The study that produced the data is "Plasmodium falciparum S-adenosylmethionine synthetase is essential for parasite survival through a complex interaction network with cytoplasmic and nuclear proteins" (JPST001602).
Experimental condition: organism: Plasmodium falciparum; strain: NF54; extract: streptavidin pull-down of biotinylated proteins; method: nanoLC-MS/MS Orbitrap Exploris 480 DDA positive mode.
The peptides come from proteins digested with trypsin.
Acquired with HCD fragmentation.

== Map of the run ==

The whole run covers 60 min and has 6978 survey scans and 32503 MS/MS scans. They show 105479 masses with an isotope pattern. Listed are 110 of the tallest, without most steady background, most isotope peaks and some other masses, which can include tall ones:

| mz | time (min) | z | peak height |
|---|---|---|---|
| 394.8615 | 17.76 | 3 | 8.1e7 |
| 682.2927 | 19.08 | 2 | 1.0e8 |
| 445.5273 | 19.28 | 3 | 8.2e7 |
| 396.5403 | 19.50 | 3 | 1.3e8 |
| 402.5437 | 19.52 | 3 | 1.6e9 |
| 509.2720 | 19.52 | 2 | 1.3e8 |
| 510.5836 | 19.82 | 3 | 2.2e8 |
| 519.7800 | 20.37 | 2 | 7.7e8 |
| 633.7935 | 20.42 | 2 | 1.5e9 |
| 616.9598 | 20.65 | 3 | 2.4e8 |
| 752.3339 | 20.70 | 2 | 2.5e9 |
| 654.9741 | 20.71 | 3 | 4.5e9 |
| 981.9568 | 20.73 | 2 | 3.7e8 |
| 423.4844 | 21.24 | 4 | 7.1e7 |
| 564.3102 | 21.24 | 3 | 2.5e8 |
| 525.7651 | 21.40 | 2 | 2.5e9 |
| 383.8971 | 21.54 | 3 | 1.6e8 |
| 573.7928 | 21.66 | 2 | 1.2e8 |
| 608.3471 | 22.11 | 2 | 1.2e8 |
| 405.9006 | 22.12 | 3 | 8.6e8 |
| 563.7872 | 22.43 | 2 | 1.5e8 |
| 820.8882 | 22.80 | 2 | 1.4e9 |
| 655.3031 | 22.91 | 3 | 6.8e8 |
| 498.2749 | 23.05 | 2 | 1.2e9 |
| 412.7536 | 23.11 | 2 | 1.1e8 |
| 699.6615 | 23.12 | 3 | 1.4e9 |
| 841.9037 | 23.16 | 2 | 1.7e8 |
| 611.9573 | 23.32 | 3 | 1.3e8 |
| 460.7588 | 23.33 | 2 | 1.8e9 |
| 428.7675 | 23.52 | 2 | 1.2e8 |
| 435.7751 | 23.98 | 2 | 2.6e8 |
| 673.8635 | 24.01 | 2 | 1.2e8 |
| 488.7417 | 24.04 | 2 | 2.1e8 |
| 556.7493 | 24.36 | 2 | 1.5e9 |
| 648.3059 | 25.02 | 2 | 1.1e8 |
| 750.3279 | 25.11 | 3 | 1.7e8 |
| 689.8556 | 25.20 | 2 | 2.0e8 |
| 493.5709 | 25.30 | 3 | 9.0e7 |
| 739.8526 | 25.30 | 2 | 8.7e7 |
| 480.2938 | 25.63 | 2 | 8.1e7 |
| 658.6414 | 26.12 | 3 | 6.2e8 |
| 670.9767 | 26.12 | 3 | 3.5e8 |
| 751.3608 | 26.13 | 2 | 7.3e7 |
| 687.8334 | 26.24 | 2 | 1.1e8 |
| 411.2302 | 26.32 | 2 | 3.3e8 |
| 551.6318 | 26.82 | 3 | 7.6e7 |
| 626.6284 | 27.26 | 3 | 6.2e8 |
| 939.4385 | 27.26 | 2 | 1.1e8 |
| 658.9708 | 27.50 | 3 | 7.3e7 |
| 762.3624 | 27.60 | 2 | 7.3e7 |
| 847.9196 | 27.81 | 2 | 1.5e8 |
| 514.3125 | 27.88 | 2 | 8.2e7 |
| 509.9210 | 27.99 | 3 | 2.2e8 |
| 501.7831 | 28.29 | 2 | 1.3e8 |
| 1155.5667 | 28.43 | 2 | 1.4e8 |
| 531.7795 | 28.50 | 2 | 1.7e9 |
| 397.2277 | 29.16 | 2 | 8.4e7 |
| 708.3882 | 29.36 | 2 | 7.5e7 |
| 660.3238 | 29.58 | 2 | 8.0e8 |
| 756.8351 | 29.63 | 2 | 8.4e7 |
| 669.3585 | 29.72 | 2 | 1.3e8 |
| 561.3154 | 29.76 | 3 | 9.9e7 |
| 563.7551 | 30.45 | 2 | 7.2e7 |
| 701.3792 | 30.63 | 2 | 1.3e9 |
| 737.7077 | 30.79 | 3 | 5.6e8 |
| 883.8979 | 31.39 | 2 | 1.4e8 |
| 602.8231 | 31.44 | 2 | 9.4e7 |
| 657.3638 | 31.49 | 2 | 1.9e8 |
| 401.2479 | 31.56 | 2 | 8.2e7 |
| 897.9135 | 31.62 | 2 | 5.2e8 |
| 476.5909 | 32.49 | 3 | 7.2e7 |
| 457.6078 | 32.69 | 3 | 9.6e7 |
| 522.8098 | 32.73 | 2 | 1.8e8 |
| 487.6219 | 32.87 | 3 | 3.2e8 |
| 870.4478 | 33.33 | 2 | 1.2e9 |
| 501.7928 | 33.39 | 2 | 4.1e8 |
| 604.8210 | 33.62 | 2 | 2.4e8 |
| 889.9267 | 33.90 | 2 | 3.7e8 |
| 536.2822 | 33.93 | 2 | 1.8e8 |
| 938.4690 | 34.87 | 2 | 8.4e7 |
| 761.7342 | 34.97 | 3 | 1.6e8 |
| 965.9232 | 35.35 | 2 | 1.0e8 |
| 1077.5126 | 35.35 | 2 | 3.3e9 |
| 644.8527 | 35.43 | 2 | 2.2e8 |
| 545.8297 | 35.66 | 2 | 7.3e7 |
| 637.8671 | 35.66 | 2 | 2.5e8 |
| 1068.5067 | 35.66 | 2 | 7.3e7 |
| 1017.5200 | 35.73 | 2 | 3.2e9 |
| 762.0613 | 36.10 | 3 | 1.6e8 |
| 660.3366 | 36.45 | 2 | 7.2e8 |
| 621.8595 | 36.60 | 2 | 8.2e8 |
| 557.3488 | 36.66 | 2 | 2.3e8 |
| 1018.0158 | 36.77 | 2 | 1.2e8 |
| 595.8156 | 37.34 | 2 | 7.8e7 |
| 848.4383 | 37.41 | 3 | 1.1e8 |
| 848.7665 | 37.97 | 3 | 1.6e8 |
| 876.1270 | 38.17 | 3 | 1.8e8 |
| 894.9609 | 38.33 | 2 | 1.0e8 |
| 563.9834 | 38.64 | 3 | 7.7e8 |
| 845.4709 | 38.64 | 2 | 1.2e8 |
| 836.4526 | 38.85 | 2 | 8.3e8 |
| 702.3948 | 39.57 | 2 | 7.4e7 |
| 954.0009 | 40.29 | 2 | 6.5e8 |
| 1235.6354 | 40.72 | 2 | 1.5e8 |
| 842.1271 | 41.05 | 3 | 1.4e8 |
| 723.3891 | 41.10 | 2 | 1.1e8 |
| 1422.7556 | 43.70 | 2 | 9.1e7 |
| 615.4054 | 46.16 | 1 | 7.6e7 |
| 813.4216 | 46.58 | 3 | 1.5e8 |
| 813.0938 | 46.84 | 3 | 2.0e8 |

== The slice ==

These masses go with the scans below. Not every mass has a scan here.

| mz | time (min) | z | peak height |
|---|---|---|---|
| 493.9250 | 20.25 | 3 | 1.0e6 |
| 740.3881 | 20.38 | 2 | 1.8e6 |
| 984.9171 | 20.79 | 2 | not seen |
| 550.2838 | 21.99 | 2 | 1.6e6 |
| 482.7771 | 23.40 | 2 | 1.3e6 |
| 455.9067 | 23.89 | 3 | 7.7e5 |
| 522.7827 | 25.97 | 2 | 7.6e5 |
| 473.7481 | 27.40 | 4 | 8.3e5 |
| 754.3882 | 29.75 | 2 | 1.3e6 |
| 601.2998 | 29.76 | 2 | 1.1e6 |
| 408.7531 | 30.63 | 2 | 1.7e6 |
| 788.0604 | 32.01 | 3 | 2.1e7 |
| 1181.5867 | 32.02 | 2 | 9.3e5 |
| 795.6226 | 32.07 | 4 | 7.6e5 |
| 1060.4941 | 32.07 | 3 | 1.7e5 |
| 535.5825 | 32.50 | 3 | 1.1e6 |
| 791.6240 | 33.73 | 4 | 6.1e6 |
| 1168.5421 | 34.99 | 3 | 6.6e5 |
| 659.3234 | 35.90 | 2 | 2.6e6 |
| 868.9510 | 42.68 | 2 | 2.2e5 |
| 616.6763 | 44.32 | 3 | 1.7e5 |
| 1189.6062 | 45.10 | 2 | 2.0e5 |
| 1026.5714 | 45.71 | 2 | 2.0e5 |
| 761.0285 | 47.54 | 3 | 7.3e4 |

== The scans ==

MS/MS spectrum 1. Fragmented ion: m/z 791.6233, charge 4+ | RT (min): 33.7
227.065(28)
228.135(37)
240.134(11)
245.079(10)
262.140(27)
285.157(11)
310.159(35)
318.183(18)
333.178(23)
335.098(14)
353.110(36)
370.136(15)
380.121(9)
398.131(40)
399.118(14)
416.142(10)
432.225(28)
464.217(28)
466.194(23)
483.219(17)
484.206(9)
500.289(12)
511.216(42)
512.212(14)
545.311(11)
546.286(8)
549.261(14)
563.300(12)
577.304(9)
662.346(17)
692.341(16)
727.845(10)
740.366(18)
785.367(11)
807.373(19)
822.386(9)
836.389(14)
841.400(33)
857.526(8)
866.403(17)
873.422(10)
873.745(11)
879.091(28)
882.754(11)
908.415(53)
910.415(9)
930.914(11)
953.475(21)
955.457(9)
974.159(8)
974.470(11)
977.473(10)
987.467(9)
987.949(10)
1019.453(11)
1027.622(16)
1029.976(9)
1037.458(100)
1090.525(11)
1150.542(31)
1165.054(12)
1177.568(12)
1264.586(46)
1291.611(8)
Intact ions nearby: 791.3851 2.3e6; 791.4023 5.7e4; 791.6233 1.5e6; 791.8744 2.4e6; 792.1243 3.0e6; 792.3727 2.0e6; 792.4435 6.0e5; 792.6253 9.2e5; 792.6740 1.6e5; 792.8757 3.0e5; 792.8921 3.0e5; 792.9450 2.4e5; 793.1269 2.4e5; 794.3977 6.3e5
Ions assigned:
| m/z | ion |
|---|---|
| 227.07 | b2-H2O |
| 228.14 | internal-NI |
| 245.08 | b2 |
| 262.14 | y2 |
| 285.16 | internal-GNI |
| 333.18 | y3 |
| 398.13 | b4-H2O |
| 399.12 | b4-NH3 |
| 416.14 | b4 |
| 464.22 | y4 |
| 511.22 | b5-H2O |
| 549.26 | internal-GHK[Biotin] |
| 577.30 | y5 |
| 662.35 | internal-LGHK[Biotin] |
| 727.85 | y12^2+ |
| 740.37 | y6 |
| 822.39 | y18^3+ |
| 836.39 | b8 |
| 841.40 | y19^3+ |
| 866.40 | y14^2+ |
| 879.09 | y20^3+ |
| 930.91 | y15^2+ |
| 953.48 | y8 |
| 987.47 | y16^2+ |
| 1037.46 | b16^2+ |
| 1090.53 | y9 |
| 1177.57 | y10 |
| 1291.61 | y11 |
Sequence: EDGNILGHK[Biotin]LEYNYNSHNVYIMADK (fairly high, 90%)

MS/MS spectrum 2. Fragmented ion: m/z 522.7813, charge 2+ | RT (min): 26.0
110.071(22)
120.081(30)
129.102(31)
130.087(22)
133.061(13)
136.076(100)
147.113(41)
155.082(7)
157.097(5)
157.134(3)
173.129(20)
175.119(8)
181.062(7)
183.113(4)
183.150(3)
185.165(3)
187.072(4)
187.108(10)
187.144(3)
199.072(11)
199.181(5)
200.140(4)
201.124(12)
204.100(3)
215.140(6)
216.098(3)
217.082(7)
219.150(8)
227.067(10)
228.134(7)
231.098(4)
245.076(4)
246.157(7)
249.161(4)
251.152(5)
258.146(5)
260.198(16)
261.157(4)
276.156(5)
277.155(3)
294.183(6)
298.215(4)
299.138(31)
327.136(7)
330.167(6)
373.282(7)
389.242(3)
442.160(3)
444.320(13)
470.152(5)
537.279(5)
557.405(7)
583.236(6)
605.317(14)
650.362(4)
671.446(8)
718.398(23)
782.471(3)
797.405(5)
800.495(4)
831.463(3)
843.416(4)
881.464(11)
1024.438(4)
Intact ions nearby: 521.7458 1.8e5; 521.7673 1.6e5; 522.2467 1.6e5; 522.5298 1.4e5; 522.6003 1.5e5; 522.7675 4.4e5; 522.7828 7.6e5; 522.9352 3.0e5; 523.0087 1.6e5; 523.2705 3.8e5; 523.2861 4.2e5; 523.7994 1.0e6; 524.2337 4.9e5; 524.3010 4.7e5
Ions assigned:
| m/z | ion |
|---|---|
| 129.10 | y1-H2O |
| 130.09 | y1-NH3 |
| 147.11 | y1 |
| 217.08 | a2 |
| 227.07 | b2-H2O |
| 245.08 | b2 |
| 260.20 | y2 |
| 298.22 | internal-LAL |
| 373.28 | y3 |
| 444.32 | y4 |
| 470.15 | b4-H2O |
| 557.41 | y5 |
| 583.24 | b5-H2O |
| 671.45 | y6 |
| 800.50 | y7 |
Sequence: EDENLALIK (high, 99%)

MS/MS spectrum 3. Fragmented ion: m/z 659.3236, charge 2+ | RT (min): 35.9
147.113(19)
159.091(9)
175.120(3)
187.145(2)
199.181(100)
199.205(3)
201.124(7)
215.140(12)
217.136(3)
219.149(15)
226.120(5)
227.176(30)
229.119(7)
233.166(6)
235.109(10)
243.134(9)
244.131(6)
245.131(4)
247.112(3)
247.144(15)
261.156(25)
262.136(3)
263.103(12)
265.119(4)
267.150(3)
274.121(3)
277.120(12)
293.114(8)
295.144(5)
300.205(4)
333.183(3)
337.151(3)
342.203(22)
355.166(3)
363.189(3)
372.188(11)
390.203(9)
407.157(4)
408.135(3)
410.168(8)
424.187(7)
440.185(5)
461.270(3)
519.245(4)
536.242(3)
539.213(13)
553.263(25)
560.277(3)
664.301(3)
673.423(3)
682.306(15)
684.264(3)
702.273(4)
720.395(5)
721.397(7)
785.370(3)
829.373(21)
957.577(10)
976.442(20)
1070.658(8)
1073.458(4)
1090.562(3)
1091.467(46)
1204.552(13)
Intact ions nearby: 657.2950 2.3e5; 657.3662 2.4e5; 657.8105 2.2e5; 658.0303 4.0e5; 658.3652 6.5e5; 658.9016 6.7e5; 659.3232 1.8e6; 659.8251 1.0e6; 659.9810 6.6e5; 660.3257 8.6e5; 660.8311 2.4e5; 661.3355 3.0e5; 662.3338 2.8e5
Ions assigned:
| m/z | ion |
|---|---|
| 147.11 | y1 |
| 199.18 | a2 |
| 201.12 | internal-LD-CO |
| 227.18 | b2 |
| 229.12 | internal-LD |
| 235.11 | internal-DF-CO |
| 244.13 | y2-NH3 |
| 261.16 | y2 |
| 263.10 | internal-DF |
| 265.12 | internal-EY-CO |
| 267.15 | internal-FF-CO |
| 277.12 | internal-FE |
| 293.11 | internal-EY |
| 295.14 | internal-FF |
| 342.20 | b3 |
| 372.19 | y3-H2O |
| 390.20 | y3 |
| 407.16 | internal-YEN |
| 424.19 | internal-FFE |
| 440.19 | internal-FEY |
| 539.21 | internal-DFFE |
| 553.26 | y4 |
| 664.30 | y5-H2O |
| 682.31 | y5 |
| 829.37 | y6 |
| 976.44 | y7 |
| 1073.46 | y8-H2O |
| 1091.47 | y8 |
| 1204.55 | y9 |
Sequence: LLDFFEYENK (high, 99%)

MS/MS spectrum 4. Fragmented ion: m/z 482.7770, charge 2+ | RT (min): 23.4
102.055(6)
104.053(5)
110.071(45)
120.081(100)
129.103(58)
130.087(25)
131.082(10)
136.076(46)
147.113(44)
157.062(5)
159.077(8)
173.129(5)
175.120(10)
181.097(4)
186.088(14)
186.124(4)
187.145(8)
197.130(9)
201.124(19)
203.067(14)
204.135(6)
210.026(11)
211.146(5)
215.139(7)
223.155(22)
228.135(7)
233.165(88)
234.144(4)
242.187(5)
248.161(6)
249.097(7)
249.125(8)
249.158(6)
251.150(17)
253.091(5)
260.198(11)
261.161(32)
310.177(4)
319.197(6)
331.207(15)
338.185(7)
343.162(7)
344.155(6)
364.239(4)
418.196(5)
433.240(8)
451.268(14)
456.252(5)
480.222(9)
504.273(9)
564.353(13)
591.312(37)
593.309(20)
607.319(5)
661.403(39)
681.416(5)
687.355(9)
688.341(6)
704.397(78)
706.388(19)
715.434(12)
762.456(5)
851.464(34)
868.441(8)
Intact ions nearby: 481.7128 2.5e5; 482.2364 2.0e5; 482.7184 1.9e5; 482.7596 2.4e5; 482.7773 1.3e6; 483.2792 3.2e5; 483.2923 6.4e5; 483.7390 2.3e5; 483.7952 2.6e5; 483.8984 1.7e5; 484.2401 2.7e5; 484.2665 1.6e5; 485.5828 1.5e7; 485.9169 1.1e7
Ions assigned:
| m/z | ion |
|---|---|
| 120.08 | Imm-F |
| 129.10 | y1-H2O |
| 130.09 | y1-NH3 |
| 131.08 | internal-SA-CO |
| 147.11 | y1 |
| 159.08 | internal-SA |
| 173.13 | internal-LS-CO |
| 186.09 | internal-AN |
| 201.12 | internal-LS |
| 233.17 | a2 |
| 248.16 | y2 |
| 261.16 | b2 |
| 319.20 | y3 |
| 344.16 | internal-SANA |
| 433.24 | y4 |
| 504.27 | y5 |
| 591.31 | y6 |
| 704.40 | y7 |
| 851.46 | y8 |
Sequence: IFLSANATK (high, 99%)
Probably co-isolated: HINDIIIK, 2+, precursor 483.29. Ions: b2 251.15, y2 260.20, b4 480.22, b5 593.31, b6 706.39, y6 715.43

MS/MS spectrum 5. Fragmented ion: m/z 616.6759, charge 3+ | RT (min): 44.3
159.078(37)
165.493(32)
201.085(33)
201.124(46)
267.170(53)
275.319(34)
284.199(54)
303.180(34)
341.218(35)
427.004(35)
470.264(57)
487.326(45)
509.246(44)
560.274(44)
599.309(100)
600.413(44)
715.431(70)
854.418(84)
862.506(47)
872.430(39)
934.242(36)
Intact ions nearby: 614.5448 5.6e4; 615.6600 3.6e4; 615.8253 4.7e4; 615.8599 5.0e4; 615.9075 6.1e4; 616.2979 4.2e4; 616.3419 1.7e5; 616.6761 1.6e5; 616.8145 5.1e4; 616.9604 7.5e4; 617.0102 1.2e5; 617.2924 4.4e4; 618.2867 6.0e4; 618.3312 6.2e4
Ions assigned:
| m/z | ion |
|---|---|
| 341.22 | internal-AGLV |
| 487.33 | y5 |
| 509.25 | b5 |
| 600.41 | y6 |
| 715.43 | y7 |
| 854.42 | b8-H2O |
| 862.51 | y8 |
| 872.43 | b8 |
Sequence: SNVHAYLSIFDIAGLVK isolated at M+1 (fairly high, 90%)

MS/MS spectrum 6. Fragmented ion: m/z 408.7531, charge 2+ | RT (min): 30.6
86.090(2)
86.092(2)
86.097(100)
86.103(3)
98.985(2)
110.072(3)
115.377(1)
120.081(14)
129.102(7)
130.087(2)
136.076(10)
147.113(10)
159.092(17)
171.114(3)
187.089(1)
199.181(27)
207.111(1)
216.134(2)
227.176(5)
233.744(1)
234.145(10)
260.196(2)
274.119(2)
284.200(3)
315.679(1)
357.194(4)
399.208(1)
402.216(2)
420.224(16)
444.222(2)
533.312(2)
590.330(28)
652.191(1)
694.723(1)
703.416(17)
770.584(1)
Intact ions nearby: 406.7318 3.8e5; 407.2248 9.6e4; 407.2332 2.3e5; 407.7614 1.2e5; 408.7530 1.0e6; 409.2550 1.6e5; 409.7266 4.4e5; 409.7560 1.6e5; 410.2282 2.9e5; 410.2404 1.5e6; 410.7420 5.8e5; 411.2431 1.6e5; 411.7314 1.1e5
Ions assigned:
| m/z | ion |
|---|---|
| 86.10 | Imm-L/I |
| 129.10 | y1-H2O |
| 130.09 | y1-NH3 |
| 147.11 | y1 |
| 159.09 | Imm-W |
| 171.11 | internal-LG |
| 199.18 | a2 |
| 216.13 | y2-H2O |
| 227.18 | b2 |
| 234.15 | y2 |
| 274.12 | internal-WS |
| 284.20 | b3 |
| 357.19 | internal-GIW |
| 402.22 | y3-H2O |
| 420.22 | y3 |
| 444.22 | internal-GIWS |
| 533.31 | y4 |
| 590.33 | y5 |
| 703.42 | y6 |
Sequence: ILGIWSK (high, 99%)

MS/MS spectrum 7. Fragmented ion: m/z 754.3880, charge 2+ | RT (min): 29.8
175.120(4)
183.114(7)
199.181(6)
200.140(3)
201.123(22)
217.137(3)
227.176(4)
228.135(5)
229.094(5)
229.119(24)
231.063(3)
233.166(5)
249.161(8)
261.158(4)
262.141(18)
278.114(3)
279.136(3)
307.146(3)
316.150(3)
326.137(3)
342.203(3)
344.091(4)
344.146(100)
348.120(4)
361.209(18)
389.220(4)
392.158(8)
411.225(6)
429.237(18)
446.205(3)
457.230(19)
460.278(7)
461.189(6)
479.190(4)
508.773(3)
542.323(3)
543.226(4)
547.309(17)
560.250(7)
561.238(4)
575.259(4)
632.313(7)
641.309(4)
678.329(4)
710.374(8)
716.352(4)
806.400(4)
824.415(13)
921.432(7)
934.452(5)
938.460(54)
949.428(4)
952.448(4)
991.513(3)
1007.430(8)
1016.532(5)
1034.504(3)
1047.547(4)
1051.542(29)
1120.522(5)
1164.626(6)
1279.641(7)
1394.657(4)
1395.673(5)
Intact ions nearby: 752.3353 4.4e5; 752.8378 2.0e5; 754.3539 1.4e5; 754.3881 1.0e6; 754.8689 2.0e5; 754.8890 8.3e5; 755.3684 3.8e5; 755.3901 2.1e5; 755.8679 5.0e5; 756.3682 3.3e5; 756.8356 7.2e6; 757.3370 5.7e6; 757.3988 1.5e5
Ions assigned:
| m/z | ion |
|---|---|
| 199.18 | internal-LI-CO |
| 200.14 | internal-IN-CO |
| 201.12 | a2 |
| 227.18 | internal-LI |
| 228.14 | internal-IN |
| 229.09 | internal-NN |
| 229.12 | b2 |
| 231.06 | internal-DD |
| 262.14 | y2 |
| 278.11 | internal-NY |
| 316.15 | a3 |
| 326.14 | b3-H2O |
| 342.20 | internal-DLI |
| 344.15 | b3 |
| 361.21 | y3 |
| 392.16 | internal-NNY |
| 429.24 | a4 |
| 457.23 | b4 |
| 460.28 | y4 |
| 479.19 | internal-NNYS |
| 547.31 | y5 |
| 710.37 | y6 |
| 806.40 | y7-H2O |
| 824.42 | y7 |
| 921.43 | y8-NH3 |
| 938.46 | y8 |
| 1051.54 | y9 |
| 1164.63 | y10 |
Sequence: LDDLINNYSVVDK (high, 99%)

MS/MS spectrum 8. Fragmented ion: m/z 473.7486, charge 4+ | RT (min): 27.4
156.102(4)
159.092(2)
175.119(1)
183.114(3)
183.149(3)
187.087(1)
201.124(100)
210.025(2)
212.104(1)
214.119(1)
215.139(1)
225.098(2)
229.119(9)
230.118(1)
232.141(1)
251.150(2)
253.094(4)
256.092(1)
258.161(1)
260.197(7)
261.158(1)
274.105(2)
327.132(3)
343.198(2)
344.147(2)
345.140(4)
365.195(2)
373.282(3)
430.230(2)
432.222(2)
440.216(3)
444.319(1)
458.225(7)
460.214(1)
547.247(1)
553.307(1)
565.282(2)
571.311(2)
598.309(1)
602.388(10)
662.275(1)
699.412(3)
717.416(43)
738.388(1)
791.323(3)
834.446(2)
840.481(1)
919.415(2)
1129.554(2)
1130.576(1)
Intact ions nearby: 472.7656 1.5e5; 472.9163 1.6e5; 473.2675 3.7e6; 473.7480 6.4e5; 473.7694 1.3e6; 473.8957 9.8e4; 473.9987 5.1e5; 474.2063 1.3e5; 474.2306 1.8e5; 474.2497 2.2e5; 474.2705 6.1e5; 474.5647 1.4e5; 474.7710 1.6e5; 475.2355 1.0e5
Ions assigned:
| m/z | ion |
|---|---|
| 159.09 | Imm-W |
| 175.12 | y1 |
| 232.14 | y2 |
| 258.16 | a2 |
| 432.22 | y4 |
| 460.21 | y8^2+ |
| 547.25 | y5 |
| 565.28 | y10^2+ |
| 598.31 | y15^3+ |
| 662.28 | y6 |
| 791.32 | y7 |
| 919.42 | y8 |
| 1129.55 | y10 |
Sequence: VWLNHLPIKEDDAEGR (fairly high, 90%)

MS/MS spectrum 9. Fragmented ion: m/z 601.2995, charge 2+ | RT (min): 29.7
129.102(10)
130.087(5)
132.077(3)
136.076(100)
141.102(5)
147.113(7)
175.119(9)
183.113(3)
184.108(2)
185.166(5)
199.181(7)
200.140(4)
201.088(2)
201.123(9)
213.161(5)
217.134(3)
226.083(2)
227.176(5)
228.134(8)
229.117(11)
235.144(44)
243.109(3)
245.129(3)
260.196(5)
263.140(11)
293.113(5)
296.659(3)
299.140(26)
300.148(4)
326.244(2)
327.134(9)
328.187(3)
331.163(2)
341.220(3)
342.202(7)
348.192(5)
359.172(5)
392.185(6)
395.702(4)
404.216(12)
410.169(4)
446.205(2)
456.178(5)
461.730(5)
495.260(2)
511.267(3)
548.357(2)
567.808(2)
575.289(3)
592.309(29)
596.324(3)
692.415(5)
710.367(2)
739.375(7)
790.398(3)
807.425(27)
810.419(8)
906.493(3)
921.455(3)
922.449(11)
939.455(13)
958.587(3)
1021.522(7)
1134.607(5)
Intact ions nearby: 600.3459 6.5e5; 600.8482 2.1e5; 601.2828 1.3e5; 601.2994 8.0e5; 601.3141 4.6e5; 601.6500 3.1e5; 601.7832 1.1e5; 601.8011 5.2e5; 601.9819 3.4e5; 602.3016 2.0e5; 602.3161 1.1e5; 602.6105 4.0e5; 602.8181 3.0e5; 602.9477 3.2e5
Ions assigned:
| m/z | ion |
|---|---|
| 129.10 | y1-H2O |
| 130.09 | y1-NH3 |
| 136.08 | Imm-Y |
| 147.11 | y1 |
| 201.09 | internal-EA |
| 201.12 | internal-VE-CO |
| 229.12 | internal-VE |
| 235.14 | a2 |
| 245.13 | b2-H2O |
| 263.14 | b2 |
| 296.66 | y5^2+ |
| 331.16 | y3-NH3 |
| 348.19 | y3 |
| 359.17 | internal-PFN |
| 392.19 | b3 |
| 446.21 | internal-PFNS |
| 495.26 | y4 |
| 575.29 | y5-NH3 |
| 592.31 | y5 |
| 739.38 | y6 |
| 810.42 | y7 |
| 921.46 | y8-H2O |
| 922.45 | y8-NH3 |
| 939.46 | y8 |
Sequence: YVEAFPFNSK (high, 99%)
Probably co-isolated: YYEVILVDPNHNAVR, 3+, precursor 601.31. Ions: y1 175.12, b2 327.13, b3 456.18, y5 596.32, y6 710.37, y7 807.43, y9 1021.52, y10 1134.61

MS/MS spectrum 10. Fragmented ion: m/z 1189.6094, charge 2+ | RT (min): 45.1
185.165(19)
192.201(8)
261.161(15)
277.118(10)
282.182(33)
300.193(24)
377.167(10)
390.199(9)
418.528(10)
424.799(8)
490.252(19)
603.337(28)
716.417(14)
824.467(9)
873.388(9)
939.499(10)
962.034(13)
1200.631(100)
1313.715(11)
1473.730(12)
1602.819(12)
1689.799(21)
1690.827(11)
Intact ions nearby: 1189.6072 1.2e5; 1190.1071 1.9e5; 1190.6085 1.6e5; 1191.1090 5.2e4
Ions assigned:
| m/z | ion |
|---|---|
| 185.17 | a2 |
| 261.16 | internal-IF |
| 277.12 | internal-FE |
| 282.18 | b3-H2O |
| 300.19 | b3 |
| 377.17 | y3 |
| 490.25 | y4 |
| 603.34 | y5 |
| 716.42 | y6 |
| 1200.63 | y10 |
| 1313.72 | y11 |
Sequence: LVSIFESEC[Carbamidomethyl]IPNSWILLDDK (fairly high, 90%)

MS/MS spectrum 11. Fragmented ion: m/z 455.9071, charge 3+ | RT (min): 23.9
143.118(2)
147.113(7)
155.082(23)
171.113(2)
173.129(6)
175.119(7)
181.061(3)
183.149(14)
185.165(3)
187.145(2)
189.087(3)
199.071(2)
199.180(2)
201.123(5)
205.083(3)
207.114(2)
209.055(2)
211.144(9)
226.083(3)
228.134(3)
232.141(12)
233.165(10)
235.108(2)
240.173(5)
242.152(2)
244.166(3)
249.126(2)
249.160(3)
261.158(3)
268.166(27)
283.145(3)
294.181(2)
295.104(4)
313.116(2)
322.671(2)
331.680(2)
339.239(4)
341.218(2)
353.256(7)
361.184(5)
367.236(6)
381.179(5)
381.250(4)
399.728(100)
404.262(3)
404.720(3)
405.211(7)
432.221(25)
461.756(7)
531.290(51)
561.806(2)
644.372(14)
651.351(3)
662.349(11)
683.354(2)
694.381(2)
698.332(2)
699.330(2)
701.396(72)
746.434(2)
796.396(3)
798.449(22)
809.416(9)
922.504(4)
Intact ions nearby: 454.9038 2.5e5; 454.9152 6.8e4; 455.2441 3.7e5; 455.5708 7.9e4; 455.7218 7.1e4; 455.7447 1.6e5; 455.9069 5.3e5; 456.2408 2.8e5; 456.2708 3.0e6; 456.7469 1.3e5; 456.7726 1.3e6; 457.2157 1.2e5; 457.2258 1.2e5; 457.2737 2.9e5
Ions assigned:
| m/z | ion |
|---|---|
| 175.12 | y1 |
| 226.08 | b2-H2O |
| 313.12 | b3-H2O |
| 322.67 | y5-H2O^2+ |
| 331.68 | y5^2+ |
| 404.26 | y3 |
| 405.21 | y6^2+ |
| 461.76 | y7^2+ |
| 561.81 | y9^2+ |
| 662.35 | y5 |
| 683.35 | precursor^2+ |
| 809.42 | y6 |
| 922.50 | y7 |
Sequence: ENSLLFEETKR (fairly high, 90%)
Probably co-isolated: LPGIVAEGR, 2+, precursor 456.27. Ions: b2 211.14, y2 232.14, b3 268.17, y3 361.18, b4 381.25, y4 432.22, y5 531.29, y6 644.37, y7 701.40, y8 798.45

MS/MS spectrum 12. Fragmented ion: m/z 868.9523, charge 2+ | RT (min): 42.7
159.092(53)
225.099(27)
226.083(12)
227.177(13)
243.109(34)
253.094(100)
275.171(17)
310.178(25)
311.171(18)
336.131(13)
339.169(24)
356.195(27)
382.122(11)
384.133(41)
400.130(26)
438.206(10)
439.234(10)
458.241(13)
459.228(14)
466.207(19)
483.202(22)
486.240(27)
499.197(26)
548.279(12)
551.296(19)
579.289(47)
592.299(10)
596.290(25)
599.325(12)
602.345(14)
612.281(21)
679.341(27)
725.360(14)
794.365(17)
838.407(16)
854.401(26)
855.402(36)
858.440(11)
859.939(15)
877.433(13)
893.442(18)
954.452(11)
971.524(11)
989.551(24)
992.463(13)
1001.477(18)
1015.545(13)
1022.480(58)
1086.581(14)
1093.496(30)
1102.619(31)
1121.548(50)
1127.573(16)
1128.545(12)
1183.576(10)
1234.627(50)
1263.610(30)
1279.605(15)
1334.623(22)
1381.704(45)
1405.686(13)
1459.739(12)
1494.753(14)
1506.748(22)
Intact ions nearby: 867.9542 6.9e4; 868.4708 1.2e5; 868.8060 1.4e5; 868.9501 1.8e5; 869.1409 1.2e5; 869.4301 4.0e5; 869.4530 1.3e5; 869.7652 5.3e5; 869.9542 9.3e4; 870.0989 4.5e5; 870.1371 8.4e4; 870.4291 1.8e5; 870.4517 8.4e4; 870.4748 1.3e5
Ions assigned:
| m/z | ion |
|---|---|
| 225.10 | b2-H2O |
| 226.08 | b2-NH3 |
| 243.11 | b2 |
| 339.17 | b3-NH3 |
| 356.20 | b3 |
| 486.24 | b4-NH3 |
| 599.33 | b5-NH3 |
| 679.34 | y5 |
| 794.37 | y6 |
| 859.94 | precursor-H2O^2+ |
| 893.44 | y7 |
| 1022.48 | y8 |
| 1121.55 | y9 |
| 1234.63 | y10 |
| 1381.70 | y11 |
Sequence: QNLFLVEVDEDFIR (high, 99%)
Probably co-isolated: DHM[Oxidation]VLLEFVTAAGITHGMDELYK, 3+, precursor 869.43. Ions: b2 253.09, y2 310.18, b3 400.13, b4 499.20, b5 612.28, b8 1001.48, y9 1093.50, y11 1263.61, y13 1405.69

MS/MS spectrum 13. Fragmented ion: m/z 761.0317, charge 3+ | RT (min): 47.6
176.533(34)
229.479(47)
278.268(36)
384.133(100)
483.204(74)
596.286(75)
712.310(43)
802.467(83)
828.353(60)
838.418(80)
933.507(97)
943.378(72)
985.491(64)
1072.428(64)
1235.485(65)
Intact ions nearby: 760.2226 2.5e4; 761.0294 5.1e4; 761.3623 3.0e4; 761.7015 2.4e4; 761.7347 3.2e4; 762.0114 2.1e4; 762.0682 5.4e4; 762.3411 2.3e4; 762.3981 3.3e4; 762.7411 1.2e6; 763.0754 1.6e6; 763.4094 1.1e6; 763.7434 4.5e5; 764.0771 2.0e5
Ions assigned:
| m/z | ion |
|---|---|
| 802.47 | y7 |
| 828.35 | b7 |
| 933.51 | y8 |
| 943.38 | b8 |
| 1072.43 | b9 |
| 1235.49 | b10 |
Sequence: VQLSNDFDEYIMAIEQTIK with an aluminium ion in place of three protons (+23.958 Da); the site is not settled (low, 40%)

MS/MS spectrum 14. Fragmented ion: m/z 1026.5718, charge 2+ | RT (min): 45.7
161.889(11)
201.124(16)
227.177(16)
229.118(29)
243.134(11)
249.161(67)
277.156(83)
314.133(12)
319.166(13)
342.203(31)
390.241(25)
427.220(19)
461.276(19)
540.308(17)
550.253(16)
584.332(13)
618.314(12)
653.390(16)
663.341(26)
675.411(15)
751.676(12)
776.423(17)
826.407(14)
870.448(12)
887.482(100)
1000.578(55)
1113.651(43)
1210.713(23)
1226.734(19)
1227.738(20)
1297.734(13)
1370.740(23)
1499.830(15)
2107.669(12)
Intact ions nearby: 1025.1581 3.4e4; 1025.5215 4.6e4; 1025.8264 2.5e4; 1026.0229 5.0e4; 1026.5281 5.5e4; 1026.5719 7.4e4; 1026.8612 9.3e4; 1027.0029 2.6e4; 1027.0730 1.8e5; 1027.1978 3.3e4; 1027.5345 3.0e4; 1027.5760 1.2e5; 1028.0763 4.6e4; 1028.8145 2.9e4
Ions assigned:
| m/z | ion |
|---|---|
| 201.12 | internal-LS |
| 227.18 | internal-LI |
| 249.16 | a2 |
| 277.16 | b2 |
| 390.24 | b3 |
| 427.22 | internal-IPDT |
| 461.28 | y4 |
| 540.31 | internal-PDTLL |
| 675.41 | y6 |
| 826.41 | b7 |
| 870.45 | y8-NH3 |
| 887.48 | y8 |
| 1000.58 | y9 |
| 1113.65 | y10 |
| 1226.73 | y11 |
| 1227.74 | y11 isotope |
| 1499.83 | y14 |
Sequence: YLIYSDALIIPDTLLSNK (high, 99%)

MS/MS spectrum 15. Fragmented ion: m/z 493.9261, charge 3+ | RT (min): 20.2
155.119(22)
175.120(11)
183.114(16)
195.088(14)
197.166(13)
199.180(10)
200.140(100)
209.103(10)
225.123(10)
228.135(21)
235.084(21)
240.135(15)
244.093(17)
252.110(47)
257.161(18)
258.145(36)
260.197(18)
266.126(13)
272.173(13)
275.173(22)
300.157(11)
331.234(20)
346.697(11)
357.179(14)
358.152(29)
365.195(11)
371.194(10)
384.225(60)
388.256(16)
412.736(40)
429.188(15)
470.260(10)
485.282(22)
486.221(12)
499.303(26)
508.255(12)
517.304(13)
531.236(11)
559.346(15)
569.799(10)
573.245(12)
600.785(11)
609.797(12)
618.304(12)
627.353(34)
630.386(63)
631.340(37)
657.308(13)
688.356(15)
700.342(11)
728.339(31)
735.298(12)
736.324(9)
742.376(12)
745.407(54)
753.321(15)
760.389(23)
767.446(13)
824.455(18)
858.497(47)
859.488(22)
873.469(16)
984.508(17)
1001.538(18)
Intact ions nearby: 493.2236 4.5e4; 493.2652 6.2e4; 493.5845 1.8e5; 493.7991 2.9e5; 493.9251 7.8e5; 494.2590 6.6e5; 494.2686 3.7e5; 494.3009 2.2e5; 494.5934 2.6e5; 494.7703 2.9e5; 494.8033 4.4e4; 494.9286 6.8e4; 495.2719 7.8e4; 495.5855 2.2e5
Ions assigned:
| m/z | ion |
|---|---|
| 200.14 | a2 |
| 228.14 | b2 |
| 257.16 | y2-H2O |
| 258.15 | y2-NH3 |
| 275.17 | y2 |
| 357.18 | internal-LEN |
| 365.20 | internal-INH |
| 371.19 | internal-QLE |
| 388.26 | y3 |
| 486.22 | internal-LENE |
| 508.26 | internal-HQLE |
| 517.30 | y4 |
| 569.80 | y9^2+ |
| 618.30 | y10-NH3^2+ |
| 631.34 | y5 |
| 742.38 | y6-H2O |
| 760.39 | y6 |
| 873.47 | y7 |
| 984.51 | y8-NH3 |
| 1001.54 | y8 |
Sequence: NINHQLENELQK (high, 99%)
Probably co-isolated: YGHALDALK, 2+, precursor 494.27. Ions: y2 260.20, y3 331.23, b3 358.15, b4 429.19, y5 559.35, y6 630.39, b7 728.34, y7 767.45

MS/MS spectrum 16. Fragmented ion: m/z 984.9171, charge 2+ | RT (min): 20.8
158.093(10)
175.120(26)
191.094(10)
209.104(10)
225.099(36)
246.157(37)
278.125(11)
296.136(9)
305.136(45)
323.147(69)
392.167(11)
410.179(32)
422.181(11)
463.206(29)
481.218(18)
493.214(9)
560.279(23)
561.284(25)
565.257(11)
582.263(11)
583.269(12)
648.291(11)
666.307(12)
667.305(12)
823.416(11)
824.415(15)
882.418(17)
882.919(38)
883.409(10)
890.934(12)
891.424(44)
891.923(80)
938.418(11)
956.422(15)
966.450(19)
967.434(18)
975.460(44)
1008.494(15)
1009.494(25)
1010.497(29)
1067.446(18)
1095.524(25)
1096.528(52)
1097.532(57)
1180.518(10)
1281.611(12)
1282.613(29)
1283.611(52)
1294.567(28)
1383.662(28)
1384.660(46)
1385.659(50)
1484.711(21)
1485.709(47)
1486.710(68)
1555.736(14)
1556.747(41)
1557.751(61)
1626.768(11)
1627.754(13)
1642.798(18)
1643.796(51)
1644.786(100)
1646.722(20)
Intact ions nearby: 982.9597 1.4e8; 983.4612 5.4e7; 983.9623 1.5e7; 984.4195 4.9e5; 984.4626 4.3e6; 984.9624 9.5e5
Ions assigned:
| m/z | ion |
|---|---|
| 158.09 | y1-NH3 |
| 175.12 | y1 |
| 582.26 | y9-NH3^2+ |
| 1067.45 | y8 |
| 1180.52 | y9 |
| 1294.57 | y10 |
Sequence: DSEENVNLNQYNDEER isolated at M+1 (medium, 65%)

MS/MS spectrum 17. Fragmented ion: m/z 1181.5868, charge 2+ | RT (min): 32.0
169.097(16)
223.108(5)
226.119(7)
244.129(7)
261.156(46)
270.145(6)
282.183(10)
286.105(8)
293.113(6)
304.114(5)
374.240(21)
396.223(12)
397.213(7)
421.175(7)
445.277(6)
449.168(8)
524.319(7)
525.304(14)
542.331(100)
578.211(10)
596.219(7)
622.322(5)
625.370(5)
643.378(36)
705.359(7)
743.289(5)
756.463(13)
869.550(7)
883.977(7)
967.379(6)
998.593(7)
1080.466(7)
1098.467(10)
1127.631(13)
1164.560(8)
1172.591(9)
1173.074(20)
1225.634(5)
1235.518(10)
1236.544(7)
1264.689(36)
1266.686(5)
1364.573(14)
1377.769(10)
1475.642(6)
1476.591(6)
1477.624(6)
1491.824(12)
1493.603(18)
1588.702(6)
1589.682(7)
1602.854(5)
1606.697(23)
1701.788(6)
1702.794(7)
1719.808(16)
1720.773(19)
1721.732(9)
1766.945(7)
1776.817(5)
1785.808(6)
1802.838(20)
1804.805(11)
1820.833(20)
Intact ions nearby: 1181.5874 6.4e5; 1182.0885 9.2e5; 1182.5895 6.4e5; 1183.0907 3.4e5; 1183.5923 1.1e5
Ions assigned:
| m/z | ion |
|---|---|
| 169.10 | internal-PA |
| 244.13 | y2-NH3 |
| 261.16 | y2 |
| 270.15 | internal-TPA |
| 282.18 | internal-PAL |
| 286.11 | b3-H2O |
| 293.11 | internal-YE |
| 304.11 | b3 |
| 374.24 | y3 |
| 396.22 | internal-PALN |
| 445.28 | y4 |
| 449.17 | b4-H2O |
| 525.30 | y5-NH3 |
| 542.33 | y5 |
| 578.21 | b5-H2O |
| 596.22 | b5 |
| 625.37 | y6-H2O |
| 643.38 | y6 |
| 743.29 | b6 |
| 756.46 | y7 |
| 869.55 | y8 |
| 883.98 | y15^2+ |
| 967.38 | b8-H2O |
| 998.59 | y9 |
| 1080.47 | b9-H2O |
| 1098.47 | b9 |
| 1127.63 | y10 |
| 1173.07 | precursor-NH3^2+ |
| 1264.69 | y11 |
| 1364.57 | b11 |
| 1377.77 | y12 |
| 1476.59 | b12-NH3 |
| 1491.82 | y13 |
| 1588.70 | b13-H2O |
| 1589.68 | b13-NH3 |
| 1602.85 | y14-NH3 |
| 1606.70 | b13 |
| 1701.79 | b14-H2O |
| 1702.79 | b14-H2O isotope |
| 1766.95 | y15 |
| 1802.84 | b15-H2O |
| 1820.83 | b15 |
Sequence: ESSYEFQNIHEEILTPALNK (high, 99%)

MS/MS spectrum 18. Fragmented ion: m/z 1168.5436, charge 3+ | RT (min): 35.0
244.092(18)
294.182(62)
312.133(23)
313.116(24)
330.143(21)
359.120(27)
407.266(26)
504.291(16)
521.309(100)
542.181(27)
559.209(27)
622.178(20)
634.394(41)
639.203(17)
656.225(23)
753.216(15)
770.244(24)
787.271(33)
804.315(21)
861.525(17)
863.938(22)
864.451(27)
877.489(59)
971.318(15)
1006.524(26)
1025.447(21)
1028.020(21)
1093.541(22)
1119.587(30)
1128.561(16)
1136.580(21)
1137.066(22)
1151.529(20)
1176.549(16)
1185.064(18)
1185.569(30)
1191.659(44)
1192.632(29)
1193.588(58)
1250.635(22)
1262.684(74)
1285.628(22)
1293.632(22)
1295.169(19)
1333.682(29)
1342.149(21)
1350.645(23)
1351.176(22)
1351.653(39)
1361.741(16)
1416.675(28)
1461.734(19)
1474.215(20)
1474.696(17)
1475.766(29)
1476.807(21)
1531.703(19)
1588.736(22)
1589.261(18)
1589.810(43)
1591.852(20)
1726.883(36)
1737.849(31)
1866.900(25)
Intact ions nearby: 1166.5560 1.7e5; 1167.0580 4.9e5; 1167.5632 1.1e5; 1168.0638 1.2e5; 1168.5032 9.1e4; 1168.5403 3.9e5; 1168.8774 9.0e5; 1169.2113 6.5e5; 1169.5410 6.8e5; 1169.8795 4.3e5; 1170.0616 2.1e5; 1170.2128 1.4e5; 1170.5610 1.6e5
Ions assigned:
| m/z | ion |
|---|---|
| 244.09 | internal-NE |
| 294.18 | y2 |
| 312.13 | b3-H2O |
| 313.12 | b3-NH3 |
| 330.14 | b3 |
| 407.27 | y3 |
| 504.29 | y4-NH3 |
| 521.31 | y4 |
| 542.18 | b5-NH3 |
| 559.21 | b5 |
| 634.39 | y5 |
| 656.23 | b6-NH3 |
| 787.27 | b7-NH3 |
| 861.53 | y7 |
| 863.94 | y15^2+ |
| 1136.58 | y20^2+ |
| 1185.06 | y21-NH3^2+ |
| 1185.57 | y21-NH3^2+ isotope |
| 1191.66 | y10 |
| 1193.59 | y21^2+ |
| 1262.68 | y11 |
| 1293.63 | y23^2+ |
| 1342.15 | y24-NH3^2+ |
| 1350.65 | y24^2+ |
| 1361.74 | y12 |
| 1475.77 | y13 |
| 1589.81 | y14 |
| 1726.88 | y15 |
Sequence: NNTNDNMNSINSMNNVHNNVASNENLINIFK (high, 99%)

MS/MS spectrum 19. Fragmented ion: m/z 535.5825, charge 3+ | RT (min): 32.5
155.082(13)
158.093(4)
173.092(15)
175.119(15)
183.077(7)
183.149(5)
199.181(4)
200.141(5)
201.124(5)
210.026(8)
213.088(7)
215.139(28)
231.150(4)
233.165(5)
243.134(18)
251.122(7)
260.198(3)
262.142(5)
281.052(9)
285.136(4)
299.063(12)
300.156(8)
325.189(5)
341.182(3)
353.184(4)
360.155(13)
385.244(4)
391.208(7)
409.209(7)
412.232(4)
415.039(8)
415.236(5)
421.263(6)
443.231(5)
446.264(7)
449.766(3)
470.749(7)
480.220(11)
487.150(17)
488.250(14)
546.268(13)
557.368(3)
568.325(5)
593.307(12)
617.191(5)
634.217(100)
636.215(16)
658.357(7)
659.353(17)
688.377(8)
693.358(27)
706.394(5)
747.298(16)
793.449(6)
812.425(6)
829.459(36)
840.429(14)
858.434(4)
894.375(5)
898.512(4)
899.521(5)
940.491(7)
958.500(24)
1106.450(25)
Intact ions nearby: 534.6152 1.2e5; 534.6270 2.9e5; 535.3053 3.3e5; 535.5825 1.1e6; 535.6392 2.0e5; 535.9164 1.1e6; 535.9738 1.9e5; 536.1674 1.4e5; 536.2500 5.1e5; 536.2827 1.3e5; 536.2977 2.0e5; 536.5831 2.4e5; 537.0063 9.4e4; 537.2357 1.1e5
Ions assigned: none made
Sequence: no peptide assigned

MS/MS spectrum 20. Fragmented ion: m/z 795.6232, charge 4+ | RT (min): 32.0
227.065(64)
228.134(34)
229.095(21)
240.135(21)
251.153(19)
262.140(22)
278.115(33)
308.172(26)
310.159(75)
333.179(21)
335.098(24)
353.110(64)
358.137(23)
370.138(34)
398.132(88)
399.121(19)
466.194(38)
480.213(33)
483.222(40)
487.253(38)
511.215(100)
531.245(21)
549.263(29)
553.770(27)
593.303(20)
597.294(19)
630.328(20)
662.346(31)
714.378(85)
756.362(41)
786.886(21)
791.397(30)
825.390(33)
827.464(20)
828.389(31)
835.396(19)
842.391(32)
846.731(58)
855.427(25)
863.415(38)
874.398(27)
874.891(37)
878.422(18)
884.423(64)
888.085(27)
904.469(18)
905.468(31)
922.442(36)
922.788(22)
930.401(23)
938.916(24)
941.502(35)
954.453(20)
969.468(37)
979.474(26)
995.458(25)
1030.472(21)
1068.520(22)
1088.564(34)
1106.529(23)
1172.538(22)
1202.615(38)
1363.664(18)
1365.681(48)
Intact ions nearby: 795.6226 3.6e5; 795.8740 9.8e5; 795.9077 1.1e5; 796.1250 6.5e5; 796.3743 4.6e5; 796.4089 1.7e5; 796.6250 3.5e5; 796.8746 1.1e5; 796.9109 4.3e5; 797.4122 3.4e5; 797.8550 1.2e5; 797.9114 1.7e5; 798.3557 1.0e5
Against scan 1, the neutral mass is about 16.00 Da heavier. Shared peaks include scan 1's y2 and y3. Moved by the same mass: that scan's y4 to 480.21, y5 to 593.30, y6 to 756.36, y8 to 969.47, y9 to 1106.53.
Ions assigned:
| m/z | ion |
|---|---|
| 227.07 | b2-H2O |
| 262.14 | y2 |
| 308.17 | internal-LGH |
| 333.18 | y3 |
| 398.13 | b4-H2O |
| 399.12 | b4-NH3 |
| 480.21 | y4 |
| 511.22 | b5-H2O |
| 549.26 | internal-GHK[Biotin] |
| 553.77 | y9^2+ |
| 593.30 | y5 |
| 597.29 | y10^2+ |
| 662.35 | internal-LGHK[Biotin] |
| 756.36 | y6 |
| 842.39 | y14-CH4SO^2+ |
| 846.73 | y19^3+ |
| 855.43 | y7 |
| 874.40 | y14^2+ |
| 884.42 | y20^3+ |
| 930.40 | y15-NH3^2+ |
| 938.92 | y15^2+ |
| 969.47 | y8 |
| 995.46 | y16^2+ |
| 1106.53 | y9 |
| 1172.54 | y17^2+ |
Sequence: EDGNILGHK[Biotin]LEYNYNSHNVYIM[Oxidation]ADK (fairly high, 90%)

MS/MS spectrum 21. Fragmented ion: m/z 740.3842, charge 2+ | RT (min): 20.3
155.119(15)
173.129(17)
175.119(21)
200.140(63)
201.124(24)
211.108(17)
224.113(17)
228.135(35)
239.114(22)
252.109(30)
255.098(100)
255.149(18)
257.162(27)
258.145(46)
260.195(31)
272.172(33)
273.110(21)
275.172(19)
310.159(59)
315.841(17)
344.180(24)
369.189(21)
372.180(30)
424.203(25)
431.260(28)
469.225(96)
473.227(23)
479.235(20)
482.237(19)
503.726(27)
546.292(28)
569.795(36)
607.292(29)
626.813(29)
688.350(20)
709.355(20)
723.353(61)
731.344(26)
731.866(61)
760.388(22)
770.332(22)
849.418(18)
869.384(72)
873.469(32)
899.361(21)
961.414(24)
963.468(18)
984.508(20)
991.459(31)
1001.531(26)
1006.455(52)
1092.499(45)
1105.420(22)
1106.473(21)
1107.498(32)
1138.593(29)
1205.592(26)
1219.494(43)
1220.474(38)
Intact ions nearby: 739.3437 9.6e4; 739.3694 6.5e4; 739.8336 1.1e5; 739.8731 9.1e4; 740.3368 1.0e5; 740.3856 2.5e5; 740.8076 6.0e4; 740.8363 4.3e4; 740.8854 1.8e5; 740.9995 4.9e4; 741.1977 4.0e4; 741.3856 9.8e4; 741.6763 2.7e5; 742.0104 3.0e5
Same neutral mass as scan 15, in a different charge state and at about the same time. Shared peaks include scan 15's b2, y2, y6, y7, y8 and y9^2+.
Ions assigned:
| m/z | ion |
|---|---|
| 200.14 | a2 |
| 211.11 | b2-NH3 |
| 228.14 | b2 |
| 257.16 | y2-H2O |
| 258.15 | y2-NH3 |
| 275.17 | y2 |
| 372.18 | y6-NH3^2+ |
| 473.23 | b8-H2O^2+ |
| 479.24 | b4 |
| 482.24 | b8^2+ |
| 569.80 | y9^2+ |
| 607.29 | b5 |
| 626.81 | y10^2+ |
| 731.87 | precursor-NH3^2+ |
| 760.39 | y6 |
| 849.42 | b7 |
| 873.47 | y7 |
| 963.47 | b8 |
| 984.51 | y8-NH3 |
| 1001.53 | y8 |
| 1092.50 | b9 |
| 1138.59 | y9 |
| 1205.59 | b10 |
Sequence: NINHQLENELQK (high, 99%)

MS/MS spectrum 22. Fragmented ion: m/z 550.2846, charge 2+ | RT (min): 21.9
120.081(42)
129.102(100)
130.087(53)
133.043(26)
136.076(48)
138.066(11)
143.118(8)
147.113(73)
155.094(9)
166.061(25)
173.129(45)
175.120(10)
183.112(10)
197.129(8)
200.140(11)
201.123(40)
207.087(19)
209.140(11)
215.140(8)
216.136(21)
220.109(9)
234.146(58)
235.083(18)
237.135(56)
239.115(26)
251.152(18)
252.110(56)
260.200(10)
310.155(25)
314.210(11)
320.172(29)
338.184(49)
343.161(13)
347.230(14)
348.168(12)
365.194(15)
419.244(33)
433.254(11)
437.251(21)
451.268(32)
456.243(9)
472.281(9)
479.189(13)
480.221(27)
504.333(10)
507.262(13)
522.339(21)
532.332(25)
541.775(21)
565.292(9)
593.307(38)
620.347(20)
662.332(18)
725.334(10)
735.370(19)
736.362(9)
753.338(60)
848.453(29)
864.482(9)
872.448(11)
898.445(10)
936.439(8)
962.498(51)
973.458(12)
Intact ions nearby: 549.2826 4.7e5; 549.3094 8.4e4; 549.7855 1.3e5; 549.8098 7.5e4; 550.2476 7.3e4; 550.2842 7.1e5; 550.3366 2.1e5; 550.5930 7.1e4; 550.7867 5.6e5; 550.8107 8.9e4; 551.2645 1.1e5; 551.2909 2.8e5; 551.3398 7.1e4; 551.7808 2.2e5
Ions assigned:
| m/z | ion |
|---|---|
| 129.10 | y1-H2O |
| 130.09 | y1-NH3 |
| 133.04 | Imm-C(cam) |
| 147.11 | y1 |
| 216.14 | y2-H2O |
| 234.15 | y2 |
| 235.08 | b2-NH3 |
| 252.11 | b2 |
| 343.16 | internal-NID |
| 347.23 | y3 |
| 348.17 | b3-NH3 |
| 365.19 | b3 |
| 456.24 | internal-NIDL |
| 480.22 | b4 |
| 507.26 | y4 |
| 541.78 | precursor-NH3^2+ |
| 593.31 | b5 |
| 620.35 | y5 |
| 735.37 | y6 |
| 753.34 | b6 |
| 848.45 | y7 |
| 936.44 | b8-NH3 |
| 962.50 | y8 |
Sequence: HNIDLC[Carbamidomethyl]ISK (high, 99%)

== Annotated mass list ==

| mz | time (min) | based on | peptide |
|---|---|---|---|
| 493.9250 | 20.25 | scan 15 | NINHQLENELQK |
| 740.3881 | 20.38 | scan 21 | NINHQLENELQK |
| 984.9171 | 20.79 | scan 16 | DSEENVNLNQYNDEER isolated at M+1 (uncertain) |
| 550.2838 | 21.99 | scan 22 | HNIDLC[Carbamidomethyl]ISK |
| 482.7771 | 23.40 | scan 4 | IFLSANATK |
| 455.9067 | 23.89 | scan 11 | ENSLLFEETKR |
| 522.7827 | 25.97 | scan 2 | EDENLALIK |
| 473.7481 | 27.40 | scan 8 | VWLNHLPIKEDDAEGR |
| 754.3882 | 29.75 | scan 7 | LDDLINNYSVVDK |
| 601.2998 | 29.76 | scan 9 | YVEAFPFNSK |
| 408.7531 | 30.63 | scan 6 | ILGIWSK |
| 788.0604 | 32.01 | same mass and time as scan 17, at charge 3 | ESSYEFQNIHEEILTPALNK |
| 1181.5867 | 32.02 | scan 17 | ESSYEFQNIHEEILTPALNK |
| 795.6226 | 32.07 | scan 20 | EDGNILGHK[Biotin]LEYNYNSHNVYIM[Oxidation]ADK |
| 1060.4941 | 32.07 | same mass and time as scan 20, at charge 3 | EDGNILGHK[Biotin]LEYNYNSHNVYIM[Oxidation]ADK |
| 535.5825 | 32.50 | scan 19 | unassigned |
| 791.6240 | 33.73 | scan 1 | EDGNILGHK[Biotin]LEYNYNSHNVYIMADK |
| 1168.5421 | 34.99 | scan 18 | NNTNDNMNSINSMNNVHNNVASNENLINIFK |
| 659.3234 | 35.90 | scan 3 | LLDFFEYENK |
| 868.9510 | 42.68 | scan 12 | QNLFLVEVDEDFIR |
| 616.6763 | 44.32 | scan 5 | SNVHAYLSIFDIAGLVK isolated at M+1 |
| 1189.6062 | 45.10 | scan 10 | LVSIFESEC[Carbamidomethyl]IPNSWILLDDK |
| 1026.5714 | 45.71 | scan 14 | YLIYSDALIIPDTLLSNK |
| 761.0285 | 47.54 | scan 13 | VQLSNDFDEYIMAIEQTIK with an aluminium ion in place of three protons (+23.958 Da); the site is not settled (only a guess) |